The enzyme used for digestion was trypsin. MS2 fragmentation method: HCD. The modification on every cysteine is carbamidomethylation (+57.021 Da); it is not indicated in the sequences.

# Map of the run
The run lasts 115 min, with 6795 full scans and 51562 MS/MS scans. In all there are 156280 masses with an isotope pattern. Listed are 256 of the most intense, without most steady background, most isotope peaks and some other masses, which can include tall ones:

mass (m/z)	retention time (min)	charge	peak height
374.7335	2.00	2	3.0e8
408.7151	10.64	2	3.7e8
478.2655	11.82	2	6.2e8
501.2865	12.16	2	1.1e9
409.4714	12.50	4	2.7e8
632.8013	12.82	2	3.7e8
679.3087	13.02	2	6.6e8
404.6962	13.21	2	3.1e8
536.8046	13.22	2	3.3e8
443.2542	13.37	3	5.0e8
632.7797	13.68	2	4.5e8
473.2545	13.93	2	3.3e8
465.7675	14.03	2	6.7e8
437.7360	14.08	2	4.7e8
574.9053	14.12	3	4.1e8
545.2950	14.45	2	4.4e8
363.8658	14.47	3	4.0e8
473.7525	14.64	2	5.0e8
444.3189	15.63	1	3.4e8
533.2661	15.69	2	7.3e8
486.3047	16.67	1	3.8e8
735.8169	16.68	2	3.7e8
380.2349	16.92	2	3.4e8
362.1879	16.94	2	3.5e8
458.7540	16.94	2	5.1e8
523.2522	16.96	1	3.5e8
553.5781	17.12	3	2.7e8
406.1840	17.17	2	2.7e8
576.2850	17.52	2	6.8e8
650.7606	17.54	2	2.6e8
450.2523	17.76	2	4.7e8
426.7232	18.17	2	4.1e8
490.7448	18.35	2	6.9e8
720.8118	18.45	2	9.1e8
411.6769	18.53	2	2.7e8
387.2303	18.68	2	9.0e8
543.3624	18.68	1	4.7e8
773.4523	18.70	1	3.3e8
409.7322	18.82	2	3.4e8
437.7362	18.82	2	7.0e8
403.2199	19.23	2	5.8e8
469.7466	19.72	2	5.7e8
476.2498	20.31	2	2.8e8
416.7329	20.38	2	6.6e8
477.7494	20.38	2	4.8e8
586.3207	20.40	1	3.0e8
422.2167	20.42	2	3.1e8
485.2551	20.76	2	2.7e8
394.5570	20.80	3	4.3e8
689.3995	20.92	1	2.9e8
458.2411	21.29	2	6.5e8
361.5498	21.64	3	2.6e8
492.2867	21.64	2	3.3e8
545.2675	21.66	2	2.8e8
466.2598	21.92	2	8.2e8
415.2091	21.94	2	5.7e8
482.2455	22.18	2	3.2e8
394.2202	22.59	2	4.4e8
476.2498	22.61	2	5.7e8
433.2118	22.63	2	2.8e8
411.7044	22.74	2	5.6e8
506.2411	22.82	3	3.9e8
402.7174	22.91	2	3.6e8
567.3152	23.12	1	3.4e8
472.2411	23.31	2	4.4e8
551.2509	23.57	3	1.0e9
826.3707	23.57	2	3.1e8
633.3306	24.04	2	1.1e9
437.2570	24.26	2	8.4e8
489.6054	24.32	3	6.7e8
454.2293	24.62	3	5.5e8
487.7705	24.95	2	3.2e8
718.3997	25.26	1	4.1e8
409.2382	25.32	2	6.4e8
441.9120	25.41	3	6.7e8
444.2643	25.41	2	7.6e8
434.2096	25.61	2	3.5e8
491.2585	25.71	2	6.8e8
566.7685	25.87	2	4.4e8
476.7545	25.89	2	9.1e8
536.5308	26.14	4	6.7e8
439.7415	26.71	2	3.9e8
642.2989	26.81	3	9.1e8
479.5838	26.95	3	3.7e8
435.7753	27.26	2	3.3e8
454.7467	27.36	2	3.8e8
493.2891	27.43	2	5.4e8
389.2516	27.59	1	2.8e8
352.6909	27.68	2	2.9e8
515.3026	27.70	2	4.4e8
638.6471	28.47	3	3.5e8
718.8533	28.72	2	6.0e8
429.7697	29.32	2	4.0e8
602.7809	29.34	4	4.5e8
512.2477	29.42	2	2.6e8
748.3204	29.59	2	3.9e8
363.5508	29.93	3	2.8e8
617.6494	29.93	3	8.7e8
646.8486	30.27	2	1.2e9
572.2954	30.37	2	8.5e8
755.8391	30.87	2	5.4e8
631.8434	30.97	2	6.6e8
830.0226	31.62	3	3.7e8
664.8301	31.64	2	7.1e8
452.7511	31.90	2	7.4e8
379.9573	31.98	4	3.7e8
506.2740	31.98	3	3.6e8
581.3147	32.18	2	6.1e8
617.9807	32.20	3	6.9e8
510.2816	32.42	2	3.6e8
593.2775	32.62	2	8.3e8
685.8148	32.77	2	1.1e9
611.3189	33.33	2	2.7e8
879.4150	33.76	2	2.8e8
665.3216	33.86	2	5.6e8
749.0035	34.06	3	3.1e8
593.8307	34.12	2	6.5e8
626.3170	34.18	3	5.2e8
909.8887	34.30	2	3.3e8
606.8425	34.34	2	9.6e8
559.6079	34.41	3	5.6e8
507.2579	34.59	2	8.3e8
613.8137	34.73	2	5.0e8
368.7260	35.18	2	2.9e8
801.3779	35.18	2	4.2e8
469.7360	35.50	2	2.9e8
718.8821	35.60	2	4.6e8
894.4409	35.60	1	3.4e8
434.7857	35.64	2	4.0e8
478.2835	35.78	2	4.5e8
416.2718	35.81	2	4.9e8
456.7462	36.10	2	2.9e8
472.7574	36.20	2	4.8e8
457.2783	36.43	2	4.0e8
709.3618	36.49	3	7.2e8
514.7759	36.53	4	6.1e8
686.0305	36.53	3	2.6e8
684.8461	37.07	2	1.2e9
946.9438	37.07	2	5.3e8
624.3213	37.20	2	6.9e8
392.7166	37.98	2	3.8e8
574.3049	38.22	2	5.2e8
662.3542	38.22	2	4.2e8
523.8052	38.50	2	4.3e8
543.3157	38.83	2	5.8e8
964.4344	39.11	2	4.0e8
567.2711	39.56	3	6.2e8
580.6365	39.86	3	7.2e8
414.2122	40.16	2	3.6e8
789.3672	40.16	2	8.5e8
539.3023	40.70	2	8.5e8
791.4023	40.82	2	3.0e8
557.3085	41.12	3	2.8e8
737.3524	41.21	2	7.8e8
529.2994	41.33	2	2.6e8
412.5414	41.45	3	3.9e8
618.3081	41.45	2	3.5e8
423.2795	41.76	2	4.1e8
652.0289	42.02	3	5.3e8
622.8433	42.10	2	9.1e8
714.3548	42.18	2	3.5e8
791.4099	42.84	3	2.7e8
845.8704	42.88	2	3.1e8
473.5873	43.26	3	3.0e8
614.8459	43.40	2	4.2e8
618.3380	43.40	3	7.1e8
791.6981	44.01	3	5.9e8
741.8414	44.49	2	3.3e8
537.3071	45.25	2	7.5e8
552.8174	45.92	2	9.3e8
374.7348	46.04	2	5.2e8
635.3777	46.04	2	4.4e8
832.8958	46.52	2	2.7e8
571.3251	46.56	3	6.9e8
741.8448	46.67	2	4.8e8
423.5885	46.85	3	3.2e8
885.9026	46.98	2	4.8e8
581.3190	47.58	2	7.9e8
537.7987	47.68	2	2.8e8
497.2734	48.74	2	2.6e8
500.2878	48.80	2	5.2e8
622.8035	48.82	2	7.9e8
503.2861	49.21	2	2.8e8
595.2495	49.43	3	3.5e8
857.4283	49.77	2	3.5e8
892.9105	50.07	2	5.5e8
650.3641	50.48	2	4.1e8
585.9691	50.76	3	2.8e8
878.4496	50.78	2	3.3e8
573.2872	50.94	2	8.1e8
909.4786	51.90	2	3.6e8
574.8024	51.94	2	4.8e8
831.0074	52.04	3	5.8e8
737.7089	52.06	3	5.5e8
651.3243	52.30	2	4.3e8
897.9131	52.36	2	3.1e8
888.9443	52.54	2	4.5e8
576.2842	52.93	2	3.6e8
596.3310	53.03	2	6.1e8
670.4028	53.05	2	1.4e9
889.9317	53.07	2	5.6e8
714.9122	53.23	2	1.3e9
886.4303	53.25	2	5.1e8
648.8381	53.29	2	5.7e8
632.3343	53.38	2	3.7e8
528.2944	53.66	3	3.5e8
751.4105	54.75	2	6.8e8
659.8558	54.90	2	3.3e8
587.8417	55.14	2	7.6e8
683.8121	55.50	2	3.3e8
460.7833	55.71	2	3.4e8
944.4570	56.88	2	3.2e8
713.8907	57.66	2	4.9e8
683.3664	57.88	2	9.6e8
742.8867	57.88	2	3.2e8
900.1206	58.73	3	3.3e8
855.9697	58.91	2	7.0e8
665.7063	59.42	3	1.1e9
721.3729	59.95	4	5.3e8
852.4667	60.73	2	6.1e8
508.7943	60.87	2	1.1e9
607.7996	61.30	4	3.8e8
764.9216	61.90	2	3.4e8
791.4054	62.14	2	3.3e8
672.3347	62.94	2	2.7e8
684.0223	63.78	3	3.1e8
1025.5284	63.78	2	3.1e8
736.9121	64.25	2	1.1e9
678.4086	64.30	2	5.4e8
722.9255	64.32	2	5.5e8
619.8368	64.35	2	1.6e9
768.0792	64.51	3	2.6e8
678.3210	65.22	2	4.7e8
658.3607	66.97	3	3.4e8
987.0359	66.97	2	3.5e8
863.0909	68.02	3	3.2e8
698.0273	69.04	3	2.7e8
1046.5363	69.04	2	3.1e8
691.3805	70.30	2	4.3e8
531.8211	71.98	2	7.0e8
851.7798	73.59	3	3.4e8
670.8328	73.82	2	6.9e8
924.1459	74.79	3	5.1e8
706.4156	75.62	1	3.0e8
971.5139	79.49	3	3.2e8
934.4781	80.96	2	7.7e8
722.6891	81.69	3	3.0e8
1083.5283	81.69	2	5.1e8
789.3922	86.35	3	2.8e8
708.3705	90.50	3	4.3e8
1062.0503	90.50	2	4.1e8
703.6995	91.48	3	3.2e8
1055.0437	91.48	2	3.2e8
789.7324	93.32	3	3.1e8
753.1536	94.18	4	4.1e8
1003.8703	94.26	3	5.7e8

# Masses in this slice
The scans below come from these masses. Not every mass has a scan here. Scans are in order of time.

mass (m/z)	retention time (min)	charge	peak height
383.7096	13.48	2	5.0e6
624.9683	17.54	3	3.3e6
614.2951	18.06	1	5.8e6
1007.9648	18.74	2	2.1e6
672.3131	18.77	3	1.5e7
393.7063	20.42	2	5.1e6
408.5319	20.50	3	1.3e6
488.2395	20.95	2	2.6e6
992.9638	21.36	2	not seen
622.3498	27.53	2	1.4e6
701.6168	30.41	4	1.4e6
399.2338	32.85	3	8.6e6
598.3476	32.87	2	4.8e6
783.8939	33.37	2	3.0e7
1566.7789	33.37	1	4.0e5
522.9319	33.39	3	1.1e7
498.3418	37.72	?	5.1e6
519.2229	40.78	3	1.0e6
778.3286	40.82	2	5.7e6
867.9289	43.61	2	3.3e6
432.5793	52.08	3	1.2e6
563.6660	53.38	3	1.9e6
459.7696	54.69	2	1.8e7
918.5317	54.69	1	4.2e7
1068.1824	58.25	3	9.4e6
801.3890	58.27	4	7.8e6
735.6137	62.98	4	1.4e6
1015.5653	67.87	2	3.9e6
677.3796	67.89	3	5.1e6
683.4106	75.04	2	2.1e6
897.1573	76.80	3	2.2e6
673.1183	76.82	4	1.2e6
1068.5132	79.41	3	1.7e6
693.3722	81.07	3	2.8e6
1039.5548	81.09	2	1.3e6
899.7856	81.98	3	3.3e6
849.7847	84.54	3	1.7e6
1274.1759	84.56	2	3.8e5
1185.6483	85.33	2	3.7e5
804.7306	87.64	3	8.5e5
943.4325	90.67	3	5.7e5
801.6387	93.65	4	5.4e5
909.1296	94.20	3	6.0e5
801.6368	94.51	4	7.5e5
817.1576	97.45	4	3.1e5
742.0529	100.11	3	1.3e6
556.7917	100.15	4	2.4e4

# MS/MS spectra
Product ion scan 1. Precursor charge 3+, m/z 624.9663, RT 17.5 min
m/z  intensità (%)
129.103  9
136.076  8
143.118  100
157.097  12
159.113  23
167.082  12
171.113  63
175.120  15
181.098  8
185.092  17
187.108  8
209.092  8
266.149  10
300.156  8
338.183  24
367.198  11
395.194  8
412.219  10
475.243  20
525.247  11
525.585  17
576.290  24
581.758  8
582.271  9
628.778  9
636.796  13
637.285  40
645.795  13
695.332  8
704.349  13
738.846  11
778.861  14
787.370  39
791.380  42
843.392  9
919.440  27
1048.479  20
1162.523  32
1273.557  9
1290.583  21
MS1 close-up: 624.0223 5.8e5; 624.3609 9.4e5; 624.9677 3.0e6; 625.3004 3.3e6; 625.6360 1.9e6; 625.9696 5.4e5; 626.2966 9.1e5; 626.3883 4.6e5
Fragment annotation: y1 +R (175.120); y2 +Y (338.183); y3 +H (475.243); y4 +T (576.290); y5 +Q (704.349); y6 +S (791.380); y7 +Q (919.440); y8 +E (1048.479); y9 +N (1162.523); y10 +Q (1290.583); y10²⁺ (645.795); y11²⁺ +V (695.332); y12²⁺ +S (738.846); y13²⁺ +P (787.370); y13³⁺ (525.247); b2 +AV (171.113); b3 +E (300.156); y10-NH3 (1273.557); y10-H2O²⁺ (636.796); y10-NH3²⁺ (637.285); y13-NH3²⁺ (778.861); a2 (143.118); internal PS-CO (157.097); internal SV-CO (159.113); internal PS-H2O (167.082); internal PS (185.092); internal SV (187.108); internal PSVQ (412.219); immonium Y (136.076); y13³⁺ M+1 (525.585)
Interpretation: AVEPSVQNEQSQTHYR
Reliability: almost certain
Next best: none in contention

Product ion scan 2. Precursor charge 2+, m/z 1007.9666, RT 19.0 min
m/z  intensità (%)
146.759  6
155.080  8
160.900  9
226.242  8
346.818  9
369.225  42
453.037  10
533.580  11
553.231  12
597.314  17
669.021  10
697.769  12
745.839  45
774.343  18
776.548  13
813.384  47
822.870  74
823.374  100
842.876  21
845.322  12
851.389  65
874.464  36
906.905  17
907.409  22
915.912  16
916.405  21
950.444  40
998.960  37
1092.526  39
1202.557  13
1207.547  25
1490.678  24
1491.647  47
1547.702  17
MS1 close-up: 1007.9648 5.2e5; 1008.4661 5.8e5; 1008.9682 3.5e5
Fragment annotation: y3 +PPR (369.225); y5 +NN (597.314); y7 +SE (813.384); y8 +H (950.444); y10 +AA (1092.526); y11 +D (1207.547); y14 +PGE (1490.678); y14²⁺ (745.839); y15 +G (1547.702); y15²⁺ (774.343); y16²⁺ +P (822.870); y17²⁺ +G (851.389); y18²⁺ +E (915.912); b13 (1202.557); y17-NH3²⁺ (842.876); y18-H2O²⁺ (906.905); y18-NH3²⁺ (907.409); precursor-H2O²⁺ (998.960); internal PGPGED (553.231); y16²⁺ M+1 (823.374)
Interpretation: ALEGPGPGEDAAHSENNPPR
Reliability: almost certain
Next best: none in contention

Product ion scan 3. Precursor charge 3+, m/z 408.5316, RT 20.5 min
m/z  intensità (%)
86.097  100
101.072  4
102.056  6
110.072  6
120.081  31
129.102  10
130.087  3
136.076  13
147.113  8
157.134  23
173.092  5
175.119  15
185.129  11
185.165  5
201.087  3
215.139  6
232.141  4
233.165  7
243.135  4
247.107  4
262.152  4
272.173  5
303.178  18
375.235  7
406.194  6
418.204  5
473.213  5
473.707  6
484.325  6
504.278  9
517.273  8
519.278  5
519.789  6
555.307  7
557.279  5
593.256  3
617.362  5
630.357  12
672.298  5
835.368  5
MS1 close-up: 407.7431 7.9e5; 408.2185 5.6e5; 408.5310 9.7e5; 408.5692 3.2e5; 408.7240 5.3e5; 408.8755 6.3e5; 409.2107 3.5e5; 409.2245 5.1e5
Fragment annotation: y1 +R (175.119); y2 +G (232.141); y5 +STH (557.279); y7 +YD (835.368); y8-H2O²⁺ (473.213); y8-NH3²⁺ (473.707); a2 (233.165); immonium L/I (86.097); immonium Q (101.072); immonium H (110.072); immonium F (120.081); immonium Y (136.076)
Interpretation: LFQYDSTHGR
Reliability: more likely than not
Next best: none in contention

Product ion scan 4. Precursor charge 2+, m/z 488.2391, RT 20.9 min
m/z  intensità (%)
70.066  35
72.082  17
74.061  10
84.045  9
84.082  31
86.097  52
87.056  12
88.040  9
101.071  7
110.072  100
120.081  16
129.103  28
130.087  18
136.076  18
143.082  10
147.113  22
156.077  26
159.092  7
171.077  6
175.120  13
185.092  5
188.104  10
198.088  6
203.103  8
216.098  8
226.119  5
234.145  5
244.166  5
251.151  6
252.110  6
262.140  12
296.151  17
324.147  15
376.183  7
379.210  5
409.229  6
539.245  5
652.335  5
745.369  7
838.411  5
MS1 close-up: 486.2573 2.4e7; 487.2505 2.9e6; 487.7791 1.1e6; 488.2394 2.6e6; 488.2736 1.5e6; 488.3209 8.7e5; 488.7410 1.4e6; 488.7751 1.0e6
Fragment annotation: y1 +K (147.113); y2 +D (262.140); y3 +N (376.183); y4 +Y (539.245); y5 +L (652.335); y6 +W (838.411); b2 +HW (324.147); y1-H2O (129.103); y1-NH3 (130.087); a2 (296.151); immonium K-NH3 (84.082); immonium L/I (86.097); immonium N (87.056); immonium D (88.040); immonium H (110.072); immonium Y (136.076); immonium W (159.092)
Interpretation: HWLYNDK
Reliability: almost certain
Next best: none in contention

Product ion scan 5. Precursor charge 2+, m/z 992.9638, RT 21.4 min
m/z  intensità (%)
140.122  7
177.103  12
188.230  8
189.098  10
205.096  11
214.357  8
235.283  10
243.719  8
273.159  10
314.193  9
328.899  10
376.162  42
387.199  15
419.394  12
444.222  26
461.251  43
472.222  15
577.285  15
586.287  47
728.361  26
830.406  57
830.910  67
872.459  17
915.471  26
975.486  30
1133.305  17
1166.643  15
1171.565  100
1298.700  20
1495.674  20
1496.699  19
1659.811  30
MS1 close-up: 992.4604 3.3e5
Fragment annotation: -
Interpretation: unassigned

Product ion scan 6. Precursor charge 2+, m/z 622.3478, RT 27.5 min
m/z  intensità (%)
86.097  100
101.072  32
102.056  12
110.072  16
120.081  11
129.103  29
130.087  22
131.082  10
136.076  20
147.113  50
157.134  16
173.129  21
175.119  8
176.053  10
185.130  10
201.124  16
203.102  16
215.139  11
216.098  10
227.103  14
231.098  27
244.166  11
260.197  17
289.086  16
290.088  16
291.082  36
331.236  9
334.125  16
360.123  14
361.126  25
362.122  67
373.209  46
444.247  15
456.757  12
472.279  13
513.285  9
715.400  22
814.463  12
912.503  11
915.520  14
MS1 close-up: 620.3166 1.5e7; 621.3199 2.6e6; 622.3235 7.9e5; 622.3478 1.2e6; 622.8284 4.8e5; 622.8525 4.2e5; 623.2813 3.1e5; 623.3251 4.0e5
Fragment annotation: y1 +K (147.113); y3 +PE (373.209); y4 +A (444.247); y7 +ASL (715.400); y8 +V (814.463); y9 +T (915.520); b2 +IS (201.124); y1-H2O (129.103); y1-NH3 (130.087); y10-H2O²⁺ (513.285); a2 (173.129); immonium L/I (86.097); immonium Q (101.072); immonium E (102.056)
Interpretation: ISQTVASLAPEK
Reliability: almost certain
Next best: none in contention

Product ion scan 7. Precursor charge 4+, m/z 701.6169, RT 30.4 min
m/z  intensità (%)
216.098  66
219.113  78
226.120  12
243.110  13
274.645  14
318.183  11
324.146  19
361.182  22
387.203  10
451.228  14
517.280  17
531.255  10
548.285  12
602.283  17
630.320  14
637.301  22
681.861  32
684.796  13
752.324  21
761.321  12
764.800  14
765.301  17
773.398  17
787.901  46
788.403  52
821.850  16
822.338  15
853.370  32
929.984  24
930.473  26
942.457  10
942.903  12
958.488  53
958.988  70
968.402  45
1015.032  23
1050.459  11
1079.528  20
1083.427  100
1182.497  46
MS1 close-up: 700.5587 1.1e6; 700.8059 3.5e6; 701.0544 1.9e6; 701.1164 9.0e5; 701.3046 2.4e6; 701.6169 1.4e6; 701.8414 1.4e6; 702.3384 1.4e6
Fragment annotation: y12²⁺ (681.861); y14²⁺ +PD (787.901); y18²⁺ (929.984); y19²⁺ +G (958.488); y20²⁺ +I (1015.032); b4 (451.228); b5 +P (548.285); b7 +PQ (773.398); b5-NH3 (531.255); internal GGGA (243.110); internal PPPPQ (517.280); y14²⁺ M+1 (788.403); y19²⁺ M+1 (958.988)
Interpretation: QQPPPPQIGGGAVPDNGYHIGHGVRPR via the M+2 peak
Reliability: highly likely
Next best: none in contention

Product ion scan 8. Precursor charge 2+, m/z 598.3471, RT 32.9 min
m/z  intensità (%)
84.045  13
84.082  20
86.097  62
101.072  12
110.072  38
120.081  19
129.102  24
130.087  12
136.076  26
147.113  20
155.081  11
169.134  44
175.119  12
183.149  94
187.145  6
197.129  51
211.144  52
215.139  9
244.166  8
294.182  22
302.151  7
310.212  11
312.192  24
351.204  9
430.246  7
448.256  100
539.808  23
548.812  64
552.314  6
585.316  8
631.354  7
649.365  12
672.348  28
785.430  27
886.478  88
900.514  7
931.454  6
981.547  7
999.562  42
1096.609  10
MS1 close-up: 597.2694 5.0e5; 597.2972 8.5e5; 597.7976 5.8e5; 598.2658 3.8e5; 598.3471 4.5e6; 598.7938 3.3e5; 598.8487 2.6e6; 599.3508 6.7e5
Fragment annotation: y1 +K (147.113); y2 +F (294.182); y3 +G (351.204); y4 +P (448.256); y5 +H (585.316); y6 +S (672.348); y7 +L (785.430); y8 +T (886.478); y9 +L (999.562); y10 +P (1096.609); y10²⁺ (548.812); b2 +VP (197.129); b3 +L (310.212); y1-H2O (129.102); y1-NH3 (130.087); y4-H2O (430.246); y9-H2O (981.547); y10-H2O²⁺ (539.808); a2 (169.134); internal PG (155.081); internal PL-CO (183.149); internal LT-CO (187.145); internal PL (211.144); internal LT (215.139); internal PGF (302.151); internal PLT (312.192); internal PLTLSH (649.365); immonium K-NH3 (84.082); immonium L/I (86.097); immonium H (110.072); immonium F (120.081)
Interpretation: VPLTLSHPGFK
Reliability: almost certain
Next best: none in contention

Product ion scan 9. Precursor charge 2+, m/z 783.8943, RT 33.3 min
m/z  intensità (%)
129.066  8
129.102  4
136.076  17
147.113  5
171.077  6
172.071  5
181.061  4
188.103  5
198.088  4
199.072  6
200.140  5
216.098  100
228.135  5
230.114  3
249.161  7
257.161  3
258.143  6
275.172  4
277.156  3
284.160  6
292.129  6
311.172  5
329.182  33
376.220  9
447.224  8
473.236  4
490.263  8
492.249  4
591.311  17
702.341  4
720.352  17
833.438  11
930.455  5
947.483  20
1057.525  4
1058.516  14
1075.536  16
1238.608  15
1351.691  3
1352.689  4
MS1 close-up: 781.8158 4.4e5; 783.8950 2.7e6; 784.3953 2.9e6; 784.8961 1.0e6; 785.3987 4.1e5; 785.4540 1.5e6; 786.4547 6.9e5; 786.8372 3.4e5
Fragment annotation: y1 +K (147.113); y2 +Q (275.172); y3 +T (376.220); y4 +N (490.263); y5 +T (591.311); y6 +E (720.352); y7 +L (833.438); y8 +N (947.483); y9 +Q (1075.536); y10 +Y (1238.608); y11 +L (1351.691); b2 +TN (216.098); b3 +L (329.182); b4 +Y (492.249); y1-H2O (129.102); y2-H2O (257.161); y2-NH3 (258.143); y4-NH3 (473.236); y6-H2O (702.341); y8-NH3 (930.455); y9-H2O (1057.525); y9-NH3 (1058.516); b2-H2O (198.088); b2-NH3 (199.072); b3-H2O (311.172); a2 (188.103); internal NL-CO (200.140); internal NL (228.135); internal TQ (230.114); internal LY-CO (249.161); internal LY (277.156); internal YQ (292.129); immonium Y (136.076); y11 M+1 (1352.689)
Interpretation: TNLYQNLETNTQK
Reliability: almost certain
Next best: none in contention

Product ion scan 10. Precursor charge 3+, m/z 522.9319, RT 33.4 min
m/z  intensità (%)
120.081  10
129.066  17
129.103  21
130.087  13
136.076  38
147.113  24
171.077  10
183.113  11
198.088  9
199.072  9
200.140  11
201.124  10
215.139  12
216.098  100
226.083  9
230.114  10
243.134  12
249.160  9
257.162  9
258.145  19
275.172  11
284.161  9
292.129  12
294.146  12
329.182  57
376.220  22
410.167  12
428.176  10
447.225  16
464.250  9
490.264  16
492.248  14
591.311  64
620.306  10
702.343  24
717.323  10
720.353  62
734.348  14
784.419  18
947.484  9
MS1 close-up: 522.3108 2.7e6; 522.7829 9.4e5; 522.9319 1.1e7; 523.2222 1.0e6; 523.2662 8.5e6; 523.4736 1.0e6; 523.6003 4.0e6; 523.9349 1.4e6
The same neutral mass as scan 9, in a different charge state and at about the same time. The peaks in common include scan 9's b4, y1, y2, y3, y4, y5, y6 and y8.
Fragment annotation: y1 +K (147.113); y2 +Q (275.172); y3 +T (376.220); y4 +N (490.264); y5 +T (591.311); y6 +E (720.353); y8 +NL (947.484); b2 +TN (216.098); b3 +L (329.182); b4 +Y (492.248); b5 +Q (620.306); b6 +N (734.348); y1-H2O (129.103); y1-NH3 (130.087); y2-H2O (257.162); y2-NH3 (258.145); y6-H2O (702.343); b2-H2O (198.088); b2-NH3 (199.072); b6-NH3 (717.323); a4 (464.250); internal LE-CO (215.139); internal TQ (230.114); internal LE (243.134); internal YQ (292.129); immonium Y (136.076)
Interpretation: TNLYQNLETNTQK
Reliability: almost certain
Next best: none in contention

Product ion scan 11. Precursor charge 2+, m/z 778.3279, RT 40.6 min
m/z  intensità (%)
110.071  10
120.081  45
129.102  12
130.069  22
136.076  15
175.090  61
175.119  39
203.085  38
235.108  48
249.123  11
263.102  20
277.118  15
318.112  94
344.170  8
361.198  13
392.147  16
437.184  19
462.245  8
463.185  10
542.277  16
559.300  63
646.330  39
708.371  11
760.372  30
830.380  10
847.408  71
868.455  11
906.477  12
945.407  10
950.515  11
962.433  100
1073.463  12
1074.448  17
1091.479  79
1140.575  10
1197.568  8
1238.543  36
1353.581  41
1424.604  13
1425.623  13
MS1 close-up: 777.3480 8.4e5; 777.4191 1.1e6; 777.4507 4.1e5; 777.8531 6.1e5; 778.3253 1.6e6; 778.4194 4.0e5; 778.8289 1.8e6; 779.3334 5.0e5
Fragment annotation: y1 +R (175.119); y2 +W (361.198); y3 +T (462.245); y4 +P (559.300); y5 +S (646.330); y6 +N (760.372); y7 +S (847.408); y8 +D (962.433); y9 +E (1091.479); y10 +F (1238.543); y11 +D (1353.581); y12 +A (1424.604); b2 +MA (203.085); b3 +D (318.112); y2-NH3 (344.170); y4-NH3 (542.277); y7-NH3 (830.380); y8-NH3 (945.407); y9-H2O (1073.463); y9-NH3 (1074.448); a2 (175.090); internal DF-CO (235.108); internal FE-CO (249.123); internal DF (263.102); internal FE (277.118); internal DFE (392.147); internal ADFE (463.185); immonium F (120.081)
Interpretation: MADFEDSNSPTWR
Reliability: almost certain
Next best: none in contention

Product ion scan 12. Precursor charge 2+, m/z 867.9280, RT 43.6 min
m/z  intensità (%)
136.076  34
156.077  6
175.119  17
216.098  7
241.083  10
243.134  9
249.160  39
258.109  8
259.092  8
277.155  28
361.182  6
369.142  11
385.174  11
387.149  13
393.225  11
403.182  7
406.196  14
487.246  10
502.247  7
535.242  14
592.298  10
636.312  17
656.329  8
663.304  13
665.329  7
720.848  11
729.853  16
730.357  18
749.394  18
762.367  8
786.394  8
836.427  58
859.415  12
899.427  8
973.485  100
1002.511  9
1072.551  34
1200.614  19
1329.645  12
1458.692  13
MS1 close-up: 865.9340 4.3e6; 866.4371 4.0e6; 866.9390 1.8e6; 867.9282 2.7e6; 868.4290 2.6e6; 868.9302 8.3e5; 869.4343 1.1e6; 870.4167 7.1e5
Fragment annotation: y1 +R (175.119); y3 +FA (393.225); y5 +NE (636.312); y6 +I (749.394); y7 +S (836.427); y8 +H (973.485); y8²⁺ (487.246); y9 +V (1072.551); y10 +Q (1200.614); y11 +E (1329.645); y11²⁺ (665.329); y12 +E (1458.692); y12²⁺ (729.853); y13²⁺ +L (786.394); b2 +YL (277.155); b3 +E (406.196); b4 +E (535.242); b5 +Q (663.304); b6 +V (762.367); b7 +H (899.427); y10-NH3²⁺ (592.298); y11-H2O²⁺ (656.329); y12-H2O²⁺ (720.848); a2 (249.160); precursor-NH3²⁺ (859.415); internal EE-H2O (241.083); internal LE (243.134); internal EQ (258.109); internal EE (259.092); internal EEQ-H2O (369.142); internal EEQ (387.149); immonium Y (136.076); y12²⁺ M+1 (730.357)
Interpretation: YLEEQVHSINEFAR
Reliability: almost certain
Next best: none in contention

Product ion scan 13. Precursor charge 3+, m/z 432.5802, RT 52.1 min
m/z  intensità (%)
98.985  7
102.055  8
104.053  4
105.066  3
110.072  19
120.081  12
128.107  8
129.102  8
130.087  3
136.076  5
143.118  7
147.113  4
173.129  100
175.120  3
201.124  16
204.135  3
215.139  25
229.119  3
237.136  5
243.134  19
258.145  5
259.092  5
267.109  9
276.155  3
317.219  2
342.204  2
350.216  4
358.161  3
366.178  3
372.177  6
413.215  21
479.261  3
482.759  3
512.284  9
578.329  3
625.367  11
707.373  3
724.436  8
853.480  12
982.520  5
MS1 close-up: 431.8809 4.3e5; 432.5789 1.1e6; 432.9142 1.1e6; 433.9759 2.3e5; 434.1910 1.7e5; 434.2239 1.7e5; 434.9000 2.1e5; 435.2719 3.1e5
Fragment annotation: y1 +K (147.113); y2 +E (276.155); y3 +H (413.215); y4 +V (512.284); y5 +L (625.367); y6 +V (724.436); y7 +E (853.480); y8 +E (982.520); b2 +SI (201.124); y1-H2O (129.102); y1-NH3 (130.087); y2-H2O (258.145); y8-H2O²⁺ (482.759); a2 (173.129); internal LE-CO (215.139); internal EV (229.119); internal VH (237.136); internal LE (243.134); internal EE (259.092); internal HE (267.109); internal EVL (342.204); internal LVH (350.216); internal EEV (358.161); internal VHE (366.178); internal LEE (372.177); internal LVHE (479.261); immonium E (102.055); immonium H (110.072)
Interpretation: SILEEVLVHEK
Reliability: almost certain
Next best: none in contention

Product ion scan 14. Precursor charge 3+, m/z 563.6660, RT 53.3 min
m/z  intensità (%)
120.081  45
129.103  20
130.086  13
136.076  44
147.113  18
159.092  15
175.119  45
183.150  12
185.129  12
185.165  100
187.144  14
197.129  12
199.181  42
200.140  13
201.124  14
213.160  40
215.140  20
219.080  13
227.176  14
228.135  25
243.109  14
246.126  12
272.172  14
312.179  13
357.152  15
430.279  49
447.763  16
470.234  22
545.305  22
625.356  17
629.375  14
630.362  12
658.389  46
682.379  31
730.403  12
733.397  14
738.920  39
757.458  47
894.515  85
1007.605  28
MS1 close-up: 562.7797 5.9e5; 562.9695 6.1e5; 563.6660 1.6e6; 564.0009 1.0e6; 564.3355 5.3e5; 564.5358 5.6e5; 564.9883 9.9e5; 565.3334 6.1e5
Fragment annotation: y1 +R (175.119); y4 +LAA (430.279); y5 +D (545.305); y6 +L (658.389); y7 +V (757.458); y8 +H (894.515); y8²⁺ (447.763); y9 +I (1007.605); y11²⁺ +NQ (625.356); y13²⁺ +LN (738.920); b2 +VL (213.160); b11²⁺ (630.362); y13-NH3²⁺ (730.403); a2 (185.165); internal LA (185.129); internal LL-CO (199.181); internal LN-CO (200.140); internal LL (227.176); internal LN (228.135); internal NQ (243.109); internal NNQ (357.152); internal LNNQ (470.234)
Interpretation: VLLNNQIHVLDLAAR
Reliability: almost certain
Next best: none in contention

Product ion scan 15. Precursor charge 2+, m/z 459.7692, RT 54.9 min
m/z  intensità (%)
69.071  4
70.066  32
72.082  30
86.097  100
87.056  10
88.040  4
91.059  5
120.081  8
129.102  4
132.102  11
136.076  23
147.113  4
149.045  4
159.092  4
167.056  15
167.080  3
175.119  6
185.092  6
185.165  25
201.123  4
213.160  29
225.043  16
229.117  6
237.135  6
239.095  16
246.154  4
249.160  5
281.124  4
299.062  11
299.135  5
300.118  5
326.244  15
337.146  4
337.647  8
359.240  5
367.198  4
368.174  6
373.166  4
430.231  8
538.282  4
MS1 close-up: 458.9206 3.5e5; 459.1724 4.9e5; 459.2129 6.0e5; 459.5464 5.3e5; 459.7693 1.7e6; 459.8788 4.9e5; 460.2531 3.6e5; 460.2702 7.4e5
Fragment annotation: y1 +I (132.102); y4 +PSN (430.231); b2 +VL (213.160); b3 +L (326.244); y2-NH3 (229.117); a2 (185.165); internal PS-H2O (167.080); internal PS (185.092); internal PSN-H2O (281.124); internal PSN (299.135); immonium P (70.066); immonium V (72.082); immonium L/I (86.097); immonium N (87.056); immonium Y (136.076)
Interpretation: VLLYPSNI
Reliability: highly likely
Next best: none in contention

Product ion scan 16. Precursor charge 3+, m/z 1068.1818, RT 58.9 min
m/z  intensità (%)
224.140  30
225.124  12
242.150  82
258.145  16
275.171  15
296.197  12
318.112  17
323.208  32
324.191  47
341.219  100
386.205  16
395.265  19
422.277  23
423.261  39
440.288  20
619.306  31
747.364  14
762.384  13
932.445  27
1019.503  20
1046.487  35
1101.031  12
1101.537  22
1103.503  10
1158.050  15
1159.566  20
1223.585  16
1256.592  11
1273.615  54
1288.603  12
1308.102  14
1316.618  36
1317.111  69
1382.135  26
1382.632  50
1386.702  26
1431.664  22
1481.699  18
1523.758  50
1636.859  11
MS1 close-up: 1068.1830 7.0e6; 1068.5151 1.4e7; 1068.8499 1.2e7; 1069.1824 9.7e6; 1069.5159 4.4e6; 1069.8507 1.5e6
Fragment annotation: y2 +QK (275.171); y5 +SQE (619.306); y6 +Q (747.364); y8 +GQ (932.445); y9 +N (1046.487); y10 +I (1159.566); y11 +N (1273.615); y12 +I (1386.702); y13 +H (1523.758); y13²⁺ (762.384); y18²⁺ (1019.503); y19²⁺ +Y (1101.031); y20²⁺ +N (1158.050); y21²⁺ +M (1223.585); y23²⁺ +GE (1316.618); y24²⁺ +M (1382.135); y25²⁺ +V (1431.664); b2 +QL (242.150); b3 +V (341.219); b4 +V (440.288); y2-NH3 (258.145); y3-H2O (386.205); y11-NH3 (1256.592); y23-NH3²⁺ (1308.102); b2-H2O (224.140); b2-NH3 (225.124); b3-H2O (323.208); b3-NH3 (324.191); b4-H2O (422.277); b4-NH3 (423.261); internal MGE (318.112); y19²⁺ M+1 (1101.537); y23²⁺ M+1 (1317.111); y24²⁺ M+1 (1382.632)
Interpretation: QLVVMGEMNYGENTIHININGQQSQEQK
Reliability: almost certain
Next best: none in contention

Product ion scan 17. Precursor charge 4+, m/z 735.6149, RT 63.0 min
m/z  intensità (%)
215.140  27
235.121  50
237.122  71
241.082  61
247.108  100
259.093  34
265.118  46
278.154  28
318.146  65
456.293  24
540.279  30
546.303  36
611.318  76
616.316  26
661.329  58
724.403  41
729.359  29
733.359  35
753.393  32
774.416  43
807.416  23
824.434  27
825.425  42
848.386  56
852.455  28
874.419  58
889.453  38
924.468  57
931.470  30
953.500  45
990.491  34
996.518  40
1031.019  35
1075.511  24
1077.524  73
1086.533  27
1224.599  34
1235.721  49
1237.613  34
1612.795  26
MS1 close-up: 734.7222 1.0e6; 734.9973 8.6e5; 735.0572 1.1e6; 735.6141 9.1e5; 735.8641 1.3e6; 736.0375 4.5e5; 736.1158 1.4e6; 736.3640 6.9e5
Fragment annotation: y4 (546.303); y5 +D (661.329); y6 +I (774.416); y7 +D (889.453); y8 +T (990.491); y9 +S (1077.524); y10 +F (1224.599); y15²⁺ (874.419); y18²⁺ +TVI (1031.019); b2 +YT (265.118); y19-NH3²⁺ (1086.533); b2-H2O (247.108); b3-H2O (318.146); a2 (237.122)
Interpretation: YTAMGNLQTVIHGESLFSTDIDENRK
Reliability: highly likely
Next best: none in contention

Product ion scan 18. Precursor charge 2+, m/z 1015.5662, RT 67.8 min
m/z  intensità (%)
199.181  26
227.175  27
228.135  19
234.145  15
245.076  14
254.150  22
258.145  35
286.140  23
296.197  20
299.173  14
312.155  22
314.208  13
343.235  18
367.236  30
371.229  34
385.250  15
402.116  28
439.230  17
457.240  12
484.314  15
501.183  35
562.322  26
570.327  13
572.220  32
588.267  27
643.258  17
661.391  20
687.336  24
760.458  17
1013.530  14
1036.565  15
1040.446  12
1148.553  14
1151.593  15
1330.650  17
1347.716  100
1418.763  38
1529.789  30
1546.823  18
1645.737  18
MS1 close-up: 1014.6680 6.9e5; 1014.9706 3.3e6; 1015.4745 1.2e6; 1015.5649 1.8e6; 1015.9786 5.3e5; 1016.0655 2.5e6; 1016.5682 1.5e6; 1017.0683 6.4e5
Fragment annotation: y2 +SK (234.145); y5 +NLT (562.322); y6 +V (661.391); y7 +V (760.458); y9 +FE (1036.565); y10 +D (1151.593); y12 +PV (1347.716); y13 +A (1418.763); y14 +Q (1546.823); b2 +IL (227.175); b3 +S (314.208); b4 +A (385.250); b5 +V (484.314); y14-NH3 (1529.789); b3-H2O (296.197); b4-H2O (367.236); a2 (199.181); internal VQ (228.135); internal SAV (258.145); internal AVQ (299.173); internal PVD (312.155); internal LSAV (371.229); internal PVDFE (588.267); internal PVDFEV (687.336)
Interpretation: ILSAVQAPVDFEVVNLTSK
Reliability: almost certain
Next best: none in contention

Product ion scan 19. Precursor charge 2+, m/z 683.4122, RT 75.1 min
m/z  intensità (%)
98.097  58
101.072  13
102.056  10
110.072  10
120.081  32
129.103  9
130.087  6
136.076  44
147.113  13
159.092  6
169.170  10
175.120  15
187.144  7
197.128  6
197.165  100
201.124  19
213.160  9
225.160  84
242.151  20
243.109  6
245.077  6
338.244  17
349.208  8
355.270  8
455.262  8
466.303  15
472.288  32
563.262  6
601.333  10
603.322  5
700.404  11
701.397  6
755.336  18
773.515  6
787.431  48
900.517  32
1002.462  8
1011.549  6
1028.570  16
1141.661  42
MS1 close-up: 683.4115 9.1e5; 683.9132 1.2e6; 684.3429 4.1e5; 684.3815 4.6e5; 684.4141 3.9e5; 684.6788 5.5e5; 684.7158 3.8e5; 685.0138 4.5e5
Fragment annotation: y1 +R (175.120); y4 +PLS (472.288); y5 +E (601.333); y6 +V (700.404); y7 +S (787.431); y8 +L (900.517); y9 +Q (1028.570); y10 +L (1141.661); b2 +[Delta:H(2)C(2)]-VV (225.160); b3 +L (338.244); b4 +Q (466.303); y4-NH3 (455.262); y9-NH3 (1011.549); a1 (98.097); a2 (197.165); internal LS (201.124); internal VL (213.160); internal LQ (242.151); immonium Q (101.072); immonium E (102.056)
Interpretation: [Delta:H(2)C(2)]-VVLQLSVEPLSR
Reliability: more likely than not
Next best: none in contention

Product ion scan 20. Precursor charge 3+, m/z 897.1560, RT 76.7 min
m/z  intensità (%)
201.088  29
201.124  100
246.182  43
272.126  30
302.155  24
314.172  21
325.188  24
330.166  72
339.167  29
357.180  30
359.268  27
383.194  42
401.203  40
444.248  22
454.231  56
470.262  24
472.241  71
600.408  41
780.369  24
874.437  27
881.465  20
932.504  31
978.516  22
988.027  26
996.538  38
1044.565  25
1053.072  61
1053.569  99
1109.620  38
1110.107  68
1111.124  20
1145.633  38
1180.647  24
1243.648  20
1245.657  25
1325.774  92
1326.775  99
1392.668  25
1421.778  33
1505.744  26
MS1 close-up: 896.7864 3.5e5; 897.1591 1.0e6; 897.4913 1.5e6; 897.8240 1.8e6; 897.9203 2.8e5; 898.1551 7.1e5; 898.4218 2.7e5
Fragment annotation: y2 +VK (246.182); y3 +I (359.268); y5 +QL (600.408); y12 (1325.774); y18²⁺ (996.538); y19²⁺ +L (1053.072); y20²⁺ +I (1109.620); y22²⁺ +AA (1180.647); b2 +SL (201.124); b3 +E (330.166); b4 +A (401.203); b5 +A (472.241); b19²⁺ (988.027); y19-NH3²⁺ (1044.565); b4-H2O (383.194); b5-H2O (454.231); a5 (444.248); internal EA (201.088); internal EAA (272.126); internal LEA (314.172); internal LEN-H2O (339.167); internal LEN (357.180); internal ILEN (470.262); y19²⁺ M+1 (1053.569); y12 M+1 (1326.775)
Interpretation: SLEAAILENTANHPSAELLDQLIVK
Reliability: highly likely
Next best: none in contention

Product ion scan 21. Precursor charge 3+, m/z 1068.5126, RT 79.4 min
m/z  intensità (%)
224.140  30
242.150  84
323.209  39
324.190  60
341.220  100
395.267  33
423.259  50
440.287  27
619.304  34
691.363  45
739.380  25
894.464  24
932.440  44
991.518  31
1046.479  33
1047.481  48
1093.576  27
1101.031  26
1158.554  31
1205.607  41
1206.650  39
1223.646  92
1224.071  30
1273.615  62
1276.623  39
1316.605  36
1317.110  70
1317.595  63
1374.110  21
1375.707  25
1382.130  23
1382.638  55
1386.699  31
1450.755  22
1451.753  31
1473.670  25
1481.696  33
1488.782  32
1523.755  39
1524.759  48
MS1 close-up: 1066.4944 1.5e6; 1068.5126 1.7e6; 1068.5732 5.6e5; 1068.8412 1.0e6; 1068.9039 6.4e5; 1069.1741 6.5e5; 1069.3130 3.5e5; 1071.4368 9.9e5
Relative to scan 16, the neutral mass is about 0.99 Da heavier. The peaks in common include scan 16's b4, y5, y8, y9, y11, y12, y13 and y19²⁺. Shifted by that mass, divided by the ion's charge: scan 16's y20²⁺ to 1158.554, y21²⁺ to 1224.071, y23²⁺ to 1317.110, y24²⁺ to 1382.638.
Fragment annotation: y5 (619.304); y8 +GQQ (932.440); y9 +N (1046.479); y11 +NI (1273.615); y12 +I (1386.699); y13 +H (1523.755); y19²⁺ (1101.031); y20²⁺ +N[Deamidated] (1158.554); y21²⁺ +M (1224.071); y23²⁺ +GE (1317.110); y24²⁺ +M (1382.638); y26²⁺ +VV (1481.696); b2 +QL (242.150); b3 +V (341.220); b4 +V (440.287); y24-NH3²⁺ (1374.110); b2-H2O (224.140); b3-H2O (323.209); b3-NH3 (324.190); b4-NH3 (423.259); b7-H2O (739.380); y13 M+1 (1524.759)
Interpretation: QLVVMGEMN[Deamidated]YGENTIHININGQQSQEQK
Reliability: more likely than not
Next best: QLVVMGEMNYGEN[Deamidated]TIHININGQQSQEQK, less likely
Positional isomers that this scan does not fully resolve.

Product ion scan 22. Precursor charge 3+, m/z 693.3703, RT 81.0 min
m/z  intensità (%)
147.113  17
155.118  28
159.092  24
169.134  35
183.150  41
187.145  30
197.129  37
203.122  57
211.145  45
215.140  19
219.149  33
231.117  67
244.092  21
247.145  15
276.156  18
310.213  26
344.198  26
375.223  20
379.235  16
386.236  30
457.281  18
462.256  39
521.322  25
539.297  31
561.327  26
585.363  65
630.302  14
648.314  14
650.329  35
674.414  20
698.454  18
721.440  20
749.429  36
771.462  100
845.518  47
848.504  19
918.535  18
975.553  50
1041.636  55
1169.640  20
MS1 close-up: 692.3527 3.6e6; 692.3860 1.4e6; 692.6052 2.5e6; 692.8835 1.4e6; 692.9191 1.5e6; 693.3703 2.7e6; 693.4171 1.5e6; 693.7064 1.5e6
Fragment annotation: y1 +K (147.113); y2 +E (276.156); y3 +V (375.223); y4 +S (462.256); y5 +V (561.327); y6 +L (674.414); y7 +P (771.462); y7²⁺ (386.236); y8 +F (918.535); y9 +G (975.553); b2 +FV (247.145); b5 +NTW (648.314); b5-H2O (630.302); a2 (219.149); internal PLV (310.213); internal FPLV (457.281); immonium W (159.092)
Interpretation: FVNTWVDQIGFPLVSVEK
Reliability: almost certain
Next best: none in contention

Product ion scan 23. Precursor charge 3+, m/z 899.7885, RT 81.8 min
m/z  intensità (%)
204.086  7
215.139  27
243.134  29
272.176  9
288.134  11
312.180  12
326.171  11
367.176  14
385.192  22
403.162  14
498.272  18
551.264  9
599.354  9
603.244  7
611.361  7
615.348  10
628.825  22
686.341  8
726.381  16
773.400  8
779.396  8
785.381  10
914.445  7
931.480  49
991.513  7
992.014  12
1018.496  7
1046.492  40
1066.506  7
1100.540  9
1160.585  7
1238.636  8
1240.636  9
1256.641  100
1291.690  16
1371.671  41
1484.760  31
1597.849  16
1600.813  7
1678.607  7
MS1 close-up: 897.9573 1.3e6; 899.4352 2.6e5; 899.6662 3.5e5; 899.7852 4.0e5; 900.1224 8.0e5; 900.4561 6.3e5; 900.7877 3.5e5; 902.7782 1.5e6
Fragment annotation: y2 +HR (312.180); y6 (773.400); y8 +GT (931.480); y9 +D (1046.492); y11 +PI (1256.641); y11²⁺ (628.825); y12 +D (1371.671); y12²⁺ (686.341); y13 +I (1484.760); y14 +I (1597.849); y17²⁺ +PTW (991.513); b2 +IE (243.134); y8-NH3 (914.445); y11-H2O (1238.636); a2 (215.139); internal WT (288.134); internal IDP (326.171); internal WTD (403.162); internal PTWI (498.272); internal PTWII (611.361); internal PTWIID (726.381); y17²⁺ M+1 (992.014)
Interpretation: IEWTDAPTWIIDPIDGTTNFVHR
Reliability: highly likely
Next best: none in contention

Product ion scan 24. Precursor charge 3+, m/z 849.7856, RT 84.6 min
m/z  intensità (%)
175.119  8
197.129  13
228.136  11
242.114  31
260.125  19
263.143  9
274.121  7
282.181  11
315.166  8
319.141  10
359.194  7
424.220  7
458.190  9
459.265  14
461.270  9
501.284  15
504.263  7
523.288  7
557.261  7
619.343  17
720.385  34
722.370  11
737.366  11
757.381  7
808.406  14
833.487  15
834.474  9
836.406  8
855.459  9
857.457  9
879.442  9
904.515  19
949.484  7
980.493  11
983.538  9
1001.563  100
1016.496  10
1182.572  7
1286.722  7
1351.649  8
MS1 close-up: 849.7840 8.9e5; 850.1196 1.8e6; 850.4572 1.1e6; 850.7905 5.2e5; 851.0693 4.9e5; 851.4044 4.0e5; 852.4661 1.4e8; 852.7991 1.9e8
Fragment annotation: y4 (461.270); y6 +SA (619.343); y7 +T (720.385); y8 +L (833.487); y9 +A (904.515); y10 +P (1001.563); y10²⁺ (501.284); b3 +STA (260.125); b4 +V (359.194); b10 (1016.496); y10-H2O (983.538); b3-H2O (242.114); internal IN (228.136); internal LPA (282.181); internal SIN (315.166); internal FGN (319.141); internal NLDD (458.190)
Interpretation: STAVSINLDDVFGNLPALTSATNVK
Reliability: highly likely
Next best: none in contention

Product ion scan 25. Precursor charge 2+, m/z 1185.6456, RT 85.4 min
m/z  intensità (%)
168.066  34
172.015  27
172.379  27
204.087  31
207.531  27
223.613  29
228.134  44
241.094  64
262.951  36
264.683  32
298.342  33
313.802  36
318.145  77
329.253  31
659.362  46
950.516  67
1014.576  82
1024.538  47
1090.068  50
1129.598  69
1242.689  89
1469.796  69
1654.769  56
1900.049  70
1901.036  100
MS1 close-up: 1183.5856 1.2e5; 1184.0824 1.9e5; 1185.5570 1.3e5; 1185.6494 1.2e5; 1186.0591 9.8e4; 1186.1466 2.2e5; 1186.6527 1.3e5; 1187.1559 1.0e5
Fragment annotation: y9 (1014.576); y10 +D (1129.598); y11 +L (1242.689); y13 +NI (1469.796); y17 (1900.049); y17²⁺ (950.516); internal PGY (318.145)
Interpretation: VLNGSPGYINILDGLNGWQLVK
Reliability: about even
Next best: none in contention

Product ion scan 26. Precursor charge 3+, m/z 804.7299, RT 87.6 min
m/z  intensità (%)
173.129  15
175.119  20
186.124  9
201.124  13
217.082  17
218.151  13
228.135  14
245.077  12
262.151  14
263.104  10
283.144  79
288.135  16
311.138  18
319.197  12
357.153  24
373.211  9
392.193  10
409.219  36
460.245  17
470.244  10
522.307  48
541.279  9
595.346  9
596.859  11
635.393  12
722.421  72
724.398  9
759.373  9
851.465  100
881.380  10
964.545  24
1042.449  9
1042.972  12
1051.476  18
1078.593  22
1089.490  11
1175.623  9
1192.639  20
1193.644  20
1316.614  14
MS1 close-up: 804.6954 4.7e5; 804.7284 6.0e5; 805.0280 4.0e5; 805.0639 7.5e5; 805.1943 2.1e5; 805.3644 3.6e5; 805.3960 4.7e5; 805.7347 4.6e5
Fragment annotation: y1 +R (175.119); y2 +S (262.151); y3 +F (409.219); y4 +I (522.307); y5 +I (635.393); y6 +S (722.421); y7 +E (851.465); y8 +L (964.545); y9 +N (1078.593); y10 +N (1192.639); b2 +WT (288.135); b11 (1089.490); y3-NH3 (392.193); y14-NH3²⁺ (759.373); b3-H2O (357.153); b4-H2O (470.244); b5-H2O (541.279); internal SI-CO (173.129); internal SI (201.124); internal ES (217.082); internal NL (228.135); internal TSIA (373.211); y10 M+1 (1193.644)
Interpretation: WTSIAFGDGPGMNNLESIIFSR
Reliability: almost certain
Next best: none in contention

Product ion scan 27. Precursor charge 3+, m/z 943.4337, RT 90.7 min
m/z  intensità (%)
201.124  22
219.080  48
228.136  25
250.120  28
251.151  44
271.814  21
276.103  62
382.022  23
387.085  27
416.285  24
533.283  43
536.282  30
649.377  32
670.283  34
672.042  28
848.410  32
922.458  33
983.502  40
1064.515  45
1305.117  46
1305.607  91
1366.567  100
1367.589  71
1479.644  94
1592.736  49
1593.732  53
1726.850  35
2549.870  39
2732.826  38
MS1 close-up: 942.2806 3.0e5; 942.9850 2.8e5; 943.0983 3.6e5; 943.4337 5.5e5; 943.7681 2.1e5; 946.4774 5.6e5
Fragment annotation: y4 (533.283); y6 +EW (848.410); y11 (1366.567); y12 +I (1479.644); y13 +I (1592.736); y18²⁺ (1064.515); y22²⁺ (1305.117); b2 +SM (219.080); b3 +G (276.103); internal IN (228.136); internal LH (251.151); y22²⁺ M+1 (1305.607); y13 M+1 (1593.732)
Interpretation: SMGFNYGDILHIINSSDDEWWTAR via the M+1 peak
Reliability: highly likely
Next best: none in contention

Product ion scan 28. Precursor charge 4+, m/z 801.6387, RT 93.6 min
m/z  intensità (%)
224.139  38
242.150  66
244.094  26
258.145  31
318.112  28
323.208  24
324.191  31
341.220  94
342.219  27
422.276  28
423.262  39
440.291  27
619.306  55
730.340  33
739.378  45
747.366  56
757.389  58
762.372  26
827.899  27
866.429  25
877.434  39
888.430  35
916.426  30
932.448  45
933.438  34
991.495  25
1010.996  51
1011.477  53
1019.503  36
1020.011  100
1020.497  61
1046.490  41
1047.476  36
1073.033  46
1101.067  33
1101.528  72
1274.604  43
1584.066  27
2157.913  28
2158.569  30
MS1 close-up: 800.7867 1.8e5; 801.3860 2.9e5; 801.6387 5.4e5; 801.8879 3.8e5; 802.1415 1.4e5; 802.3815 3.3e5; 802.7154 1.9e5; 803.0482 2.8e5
Against scan 16, the neutral mass is about 1.00 Da heavier. The peaks in common include that scan's b2, b3, b4, y5, y6 and y8. Moved by the same mass, divided by the ion's charge: that scan's y9 to 1047.476, y11 to 1274.604, y18²⁺ to 1020.011, y19²⁺ to 1101.528.
Fragment annotation: y5 (619.306); y6 +Q (747.366); y8 +GQ (932.448); y9 +N[Deamidated] (1047.476); y11 +NI (1274.604); y17²⁺ (991.495); y18²⁺ +G (1020.011); y19²⁺ +Y (1101.528); b2 +QL (242.150); b3 +V (341.220); b4 +V (440.291); b7 +MGE (757.389); b8 +M (888.430); y2-NH3 (258.145); y6-NH3 (730.340); y18-H2O²⁺ (1010.996); y18-NH3²⁺ (1011.477); b2-H2O (224.139); b3-H2O (323.208); b3-NH3 (324.191); b4-H2O (422.276); b4-NH3 (423.262); b7-H2O (739.378); internal EN (244.094); internal MGE (318.112)
Interpretation: QLVVMGEMNYGENTIHININ[Deamidated]GQQSQEQK
Reliability: more likely than not
Next best: QLVVMGEMNYGENTIHIN[Deamidated]INGQQSQEQK, less likely
Positional isomers that this scan does not fully resolve.

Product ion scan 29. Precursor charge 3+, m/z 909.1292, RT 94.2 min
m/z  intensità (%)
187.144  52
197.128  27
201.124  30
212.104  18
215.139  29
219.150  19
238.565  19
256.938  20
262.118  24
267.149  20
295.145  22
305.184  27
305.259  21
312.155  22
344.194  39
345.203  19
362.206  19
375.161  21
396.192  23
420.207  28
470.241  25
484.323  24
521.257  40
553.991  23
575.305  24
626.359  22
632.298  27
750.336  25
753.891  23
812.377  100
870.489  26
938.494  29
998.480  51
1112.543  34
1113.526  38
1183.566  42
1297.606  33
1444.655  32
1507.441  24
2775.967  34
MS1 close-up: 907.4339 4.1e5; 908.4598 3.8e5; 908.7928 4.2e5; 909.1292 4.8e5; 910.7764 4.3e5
Fragment annotation: y3 +ASK (305.184); y4 +D (420.207); y5 +T (521.257); y7 +YQ (812.377); y9 +SV (998.480); y10 +N (1112.543); y11 +A (1183.566); y12 +N (1297.606); y13 +F (1444.655); b2 +IT (215.139); b3 +F (362.206); y6-NH3 (632.298); b2-H2O (197.128); b3-H2O (344.194); a2 (187.144); internal FN (262.118); internal FF-CO (267.149); internal FF (295.145); internal TFF (396.192)
Interpretation: ITFFVDTLQTLFNANSVYQTDASK via the M+2 peak
Reliability: highly likely
Next best: none in contention

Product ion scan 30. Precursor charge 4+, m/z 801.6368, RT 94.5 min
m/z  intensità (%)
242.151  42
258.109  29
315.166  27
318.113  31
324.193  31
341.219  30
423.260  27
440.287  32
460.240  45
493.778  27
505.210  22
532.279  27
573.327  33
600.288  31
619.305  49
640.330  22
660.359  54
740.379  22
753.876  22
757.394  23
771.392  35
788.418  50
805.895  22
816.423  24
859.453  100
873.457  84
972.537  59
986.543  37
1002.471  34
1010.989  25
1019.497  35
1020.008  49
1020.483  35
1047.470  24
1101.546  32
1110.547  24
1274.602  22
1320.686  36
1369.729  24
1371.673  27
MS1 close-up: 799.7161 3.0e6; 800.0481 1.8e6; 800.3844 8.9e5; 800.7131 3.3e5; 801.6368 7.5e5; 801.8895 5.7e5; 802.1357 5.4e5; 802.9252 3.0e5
Relative to scan 16, this peptide measures about 0.99 Da heavier. Shared peaks include that scan's b2, b3, b4 and y5. Shifted by that mass, divided by the ion's charge: that scan's y9 to 1047.470, y11 to 1274.602, y18²⁺ to 1020.008, y19²⁺ to 1101.546.
Fragment annotation: y4 (532.279); y5 +S (619.305); y9 (1047.470); y11 +NI (1274.602); y18²⁺ (1020.008); y19²⁺ +Y (1101.546); b2 +QL (242.151); b3 +V (341.219); b4 +V (440.287); b7 +MGE (757.394); b9 +MN (1002.471); y13-H2O²⁺ (753.876); y18-H2O²⁺ (1010.989); b3-NH3 (324.193); b4-NH3 (423.260); b7-NH3 (740.379); internal MGE (318.113)
Interpretation: QLVVMGEMNYGENTIHININ[Deamidated]GQQSQEQK
Reliability: more likely than not
Next best: QLVVMGEMNYGENTIHININGQ[Deamidated]QSQEQK, less likely
Positional isomers that this scan does not fully resolve.

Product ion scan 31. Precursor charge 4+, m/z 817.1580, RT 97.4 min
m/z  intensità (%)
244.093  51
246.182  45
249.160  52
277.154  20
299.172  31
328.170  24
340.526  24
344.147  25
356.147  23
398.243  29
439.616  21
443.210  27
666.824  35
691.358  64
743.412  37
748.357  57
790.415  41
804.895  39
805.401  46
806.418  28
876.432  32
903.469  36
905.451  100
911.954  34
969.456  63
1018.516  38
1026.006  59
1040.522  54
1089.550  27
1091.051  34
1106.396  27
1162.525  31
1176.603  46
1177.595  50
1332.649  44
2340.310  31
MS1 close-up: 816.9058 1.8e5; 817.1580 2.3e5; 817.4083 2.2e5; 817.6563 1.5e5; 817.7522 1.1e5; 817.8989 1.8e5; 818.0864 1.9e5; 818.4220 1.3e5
Fragment annotation: y2 +VK (246.182); y8 (903.469); y9 +H (1040.522); y11 +YE (1332.649); y11²⁺ (666.824); y12²⁺ +Y (748.357); y13²⁺ +L (804.895); y15²⁺ +DV (911.954); y16²⁺ +D (969.456); y17²⁺ +L (1026.006); b3 +LQG (299.172); b4 +V (398.243); b7 +LTM (743.412); internal LDD (344.147); y13²⁺ M+1 (805.401)
Interpretation: LQGVLTMVNEELDDVLYYEHNQMANVVK via the M+1 peak
Reliability: highly likely
Next best: none in contention

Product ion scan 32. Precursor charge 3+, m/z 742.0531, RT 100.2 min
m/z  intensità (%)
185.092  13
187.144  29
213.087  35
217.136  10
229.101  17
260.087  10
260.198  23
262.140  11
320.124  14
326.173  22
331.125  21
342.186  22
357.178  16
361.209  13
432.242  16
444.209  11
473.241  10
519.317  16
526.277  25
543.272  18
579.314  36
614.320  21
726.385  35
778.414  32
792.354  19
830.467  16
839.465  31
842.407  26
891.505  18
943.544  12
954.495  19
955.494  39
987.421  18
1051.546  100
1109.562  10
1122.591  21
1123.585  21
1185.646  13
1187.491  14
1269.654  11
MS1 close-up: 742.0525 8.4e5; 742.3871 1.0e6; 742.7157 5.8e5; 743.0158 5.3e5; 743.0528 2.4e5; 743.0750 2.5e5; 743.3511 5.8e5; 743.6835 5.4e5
Fragment annotation: y2 +LK (260.198); y4 +GD (432.242); y5 +F (579.314); y6 +F (726.385); y7 +L (839.465); y8 +D (954.495); y9 +P (1051.546); y9²⁺ (526.277); y10 +A (1122.591); y11 +F (1269.654); b4 (331.125); b5 +L (444.209); b6 +V (543.272); b7 +A (614.320); b9 +PM (842.407); b10 +L (955.494); internal PD-CO (185.092); internal PD (213.087); internal PM (229.101); internal SGD (260.087); internal FGD (320.124); internal PDL (326.173); internal PML (342.186); internal PDLF (473.241); y10 M+1 (1123.585)
Interpretation: ASGDLVAPMLFAPDLFFGDLK
Reliability: almost certain
Next best: none in contention
Probable second peptide in the scan: TIGNAGLDISVNQLNEIIVDK, 3+, precursor 742.74. Ions: y2 (262.140); y3 (361.209); y7 (830.467); y8 (943.544); y10 (1185.646)

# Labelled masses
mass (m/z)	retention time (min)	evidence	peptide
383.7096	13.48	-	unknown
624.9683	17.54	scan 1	AVEPSVQNEQSQTHYR
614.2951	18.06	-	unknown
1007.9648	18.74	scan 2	ALEGPGPGEDAAHSENNPPR
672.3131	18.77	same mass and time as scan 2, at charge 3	ALEGPGPGEDAAHSENNPPR
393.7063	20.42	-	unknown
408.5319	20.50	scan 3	LFQYDSTHGR (uncertain)
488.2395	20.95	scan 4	HWLYNDK
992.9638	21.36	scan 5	unknown
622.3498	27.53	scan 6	ISQTVASLAPEK
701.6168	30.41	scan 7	QQPPPPQIGGGAVPDNGYHIGHGVRPR via the M+2 peak
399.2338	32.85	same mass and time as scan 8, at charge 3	VPLTLSHPGFK
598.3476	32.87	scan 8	VPLTLSHPGFK
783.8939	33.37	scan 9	TNLYQNLETNTQK
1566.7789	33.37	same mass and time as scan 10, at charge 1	TNLYQNLETNTQK
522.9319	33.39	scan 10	TNLYQNLETNTQK
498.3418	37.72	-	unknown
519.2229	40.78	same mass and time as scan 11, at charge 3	MADFEDSNSPTWR
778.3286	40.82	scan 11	MADFEDSNSPTWR
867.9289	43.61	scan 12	YLEEQVHSINEFAR
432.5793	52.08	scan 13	SILEEVLVHEK
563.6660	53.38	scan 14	VLLNNQIHVLDLAAR
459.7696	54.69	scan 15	VLLYPSNI
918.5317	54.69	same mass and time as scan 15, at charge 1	VLLYPSNI
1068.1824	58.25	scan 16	QLVVMGEMNYGENTIHININGQQSQEQK
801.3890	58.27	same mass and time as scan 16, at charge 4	QLVVMGEMNYGENTIHININGQQSQEQK
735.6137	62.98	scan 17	YTAMGNLQTVIHGESLFSTDIDENRK
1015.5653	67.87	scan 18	ILSAVQAPVDFEVVNLTSK
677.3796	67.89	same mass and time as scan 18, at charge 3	ILSAVQAPVDFEVVNLTSK
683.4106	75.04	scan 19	[Delta:H(2)C(2)]-VVLQLSVEPLSR (uncertain)
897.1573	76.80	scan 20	SLEAAILENTANHPSAELLDQLIVK
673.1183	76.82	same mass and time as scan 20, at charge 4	SLEAAILENTANHPSAELLDQLIVK
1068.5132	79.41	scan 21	QLVVMGEMN[Deamidated]YGENTIHININGQQSQEQK (site uncertain)
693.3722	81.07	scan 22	FVNTWVDQIGFPLVSVEK
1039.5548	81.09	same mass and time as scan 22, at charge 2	FVNTWVDQIGFPLVSVEK
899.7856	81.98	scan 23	IEWTDAPTWIIDPIDGTTNFVHR
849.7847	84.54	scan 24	STAVSINLDDVFGNLPALTSATNVK
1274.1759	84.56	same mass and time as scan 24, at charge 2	STAVSINLDDVFGNLPALTSATNVK
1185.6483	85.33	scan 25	VLNGSPGYINILDGLNGWQLVK (uncertain)
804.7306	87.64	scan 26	WTSIAFGDGPGMNNLESIIFSR
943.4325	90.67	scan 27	SMGFNYGDILHIINSSDDEWWTAR via the M+1 peak
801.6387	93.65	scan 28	QLVVMGEMNYGENTIHININ[Deamidated]GQQSQEQK (site uncertain)
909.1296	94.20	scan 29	ITFFVDTLQTLFNANSVYQTDASK via the M+2 peak
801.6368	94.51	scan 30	QLVVMGEMNYGENTIHININ[Deamidated]GQQSQEQK (uncertain)
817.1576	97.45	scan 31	LQGVLTMVNEELDDVLYYEHNQMANVVK via the M+1 peak
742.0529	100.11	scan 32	ASGDLVAPMLFAPDLFFGDLK
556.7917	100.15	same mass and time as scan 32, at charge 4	ASGDLVAPMLFAPDLFFGDLK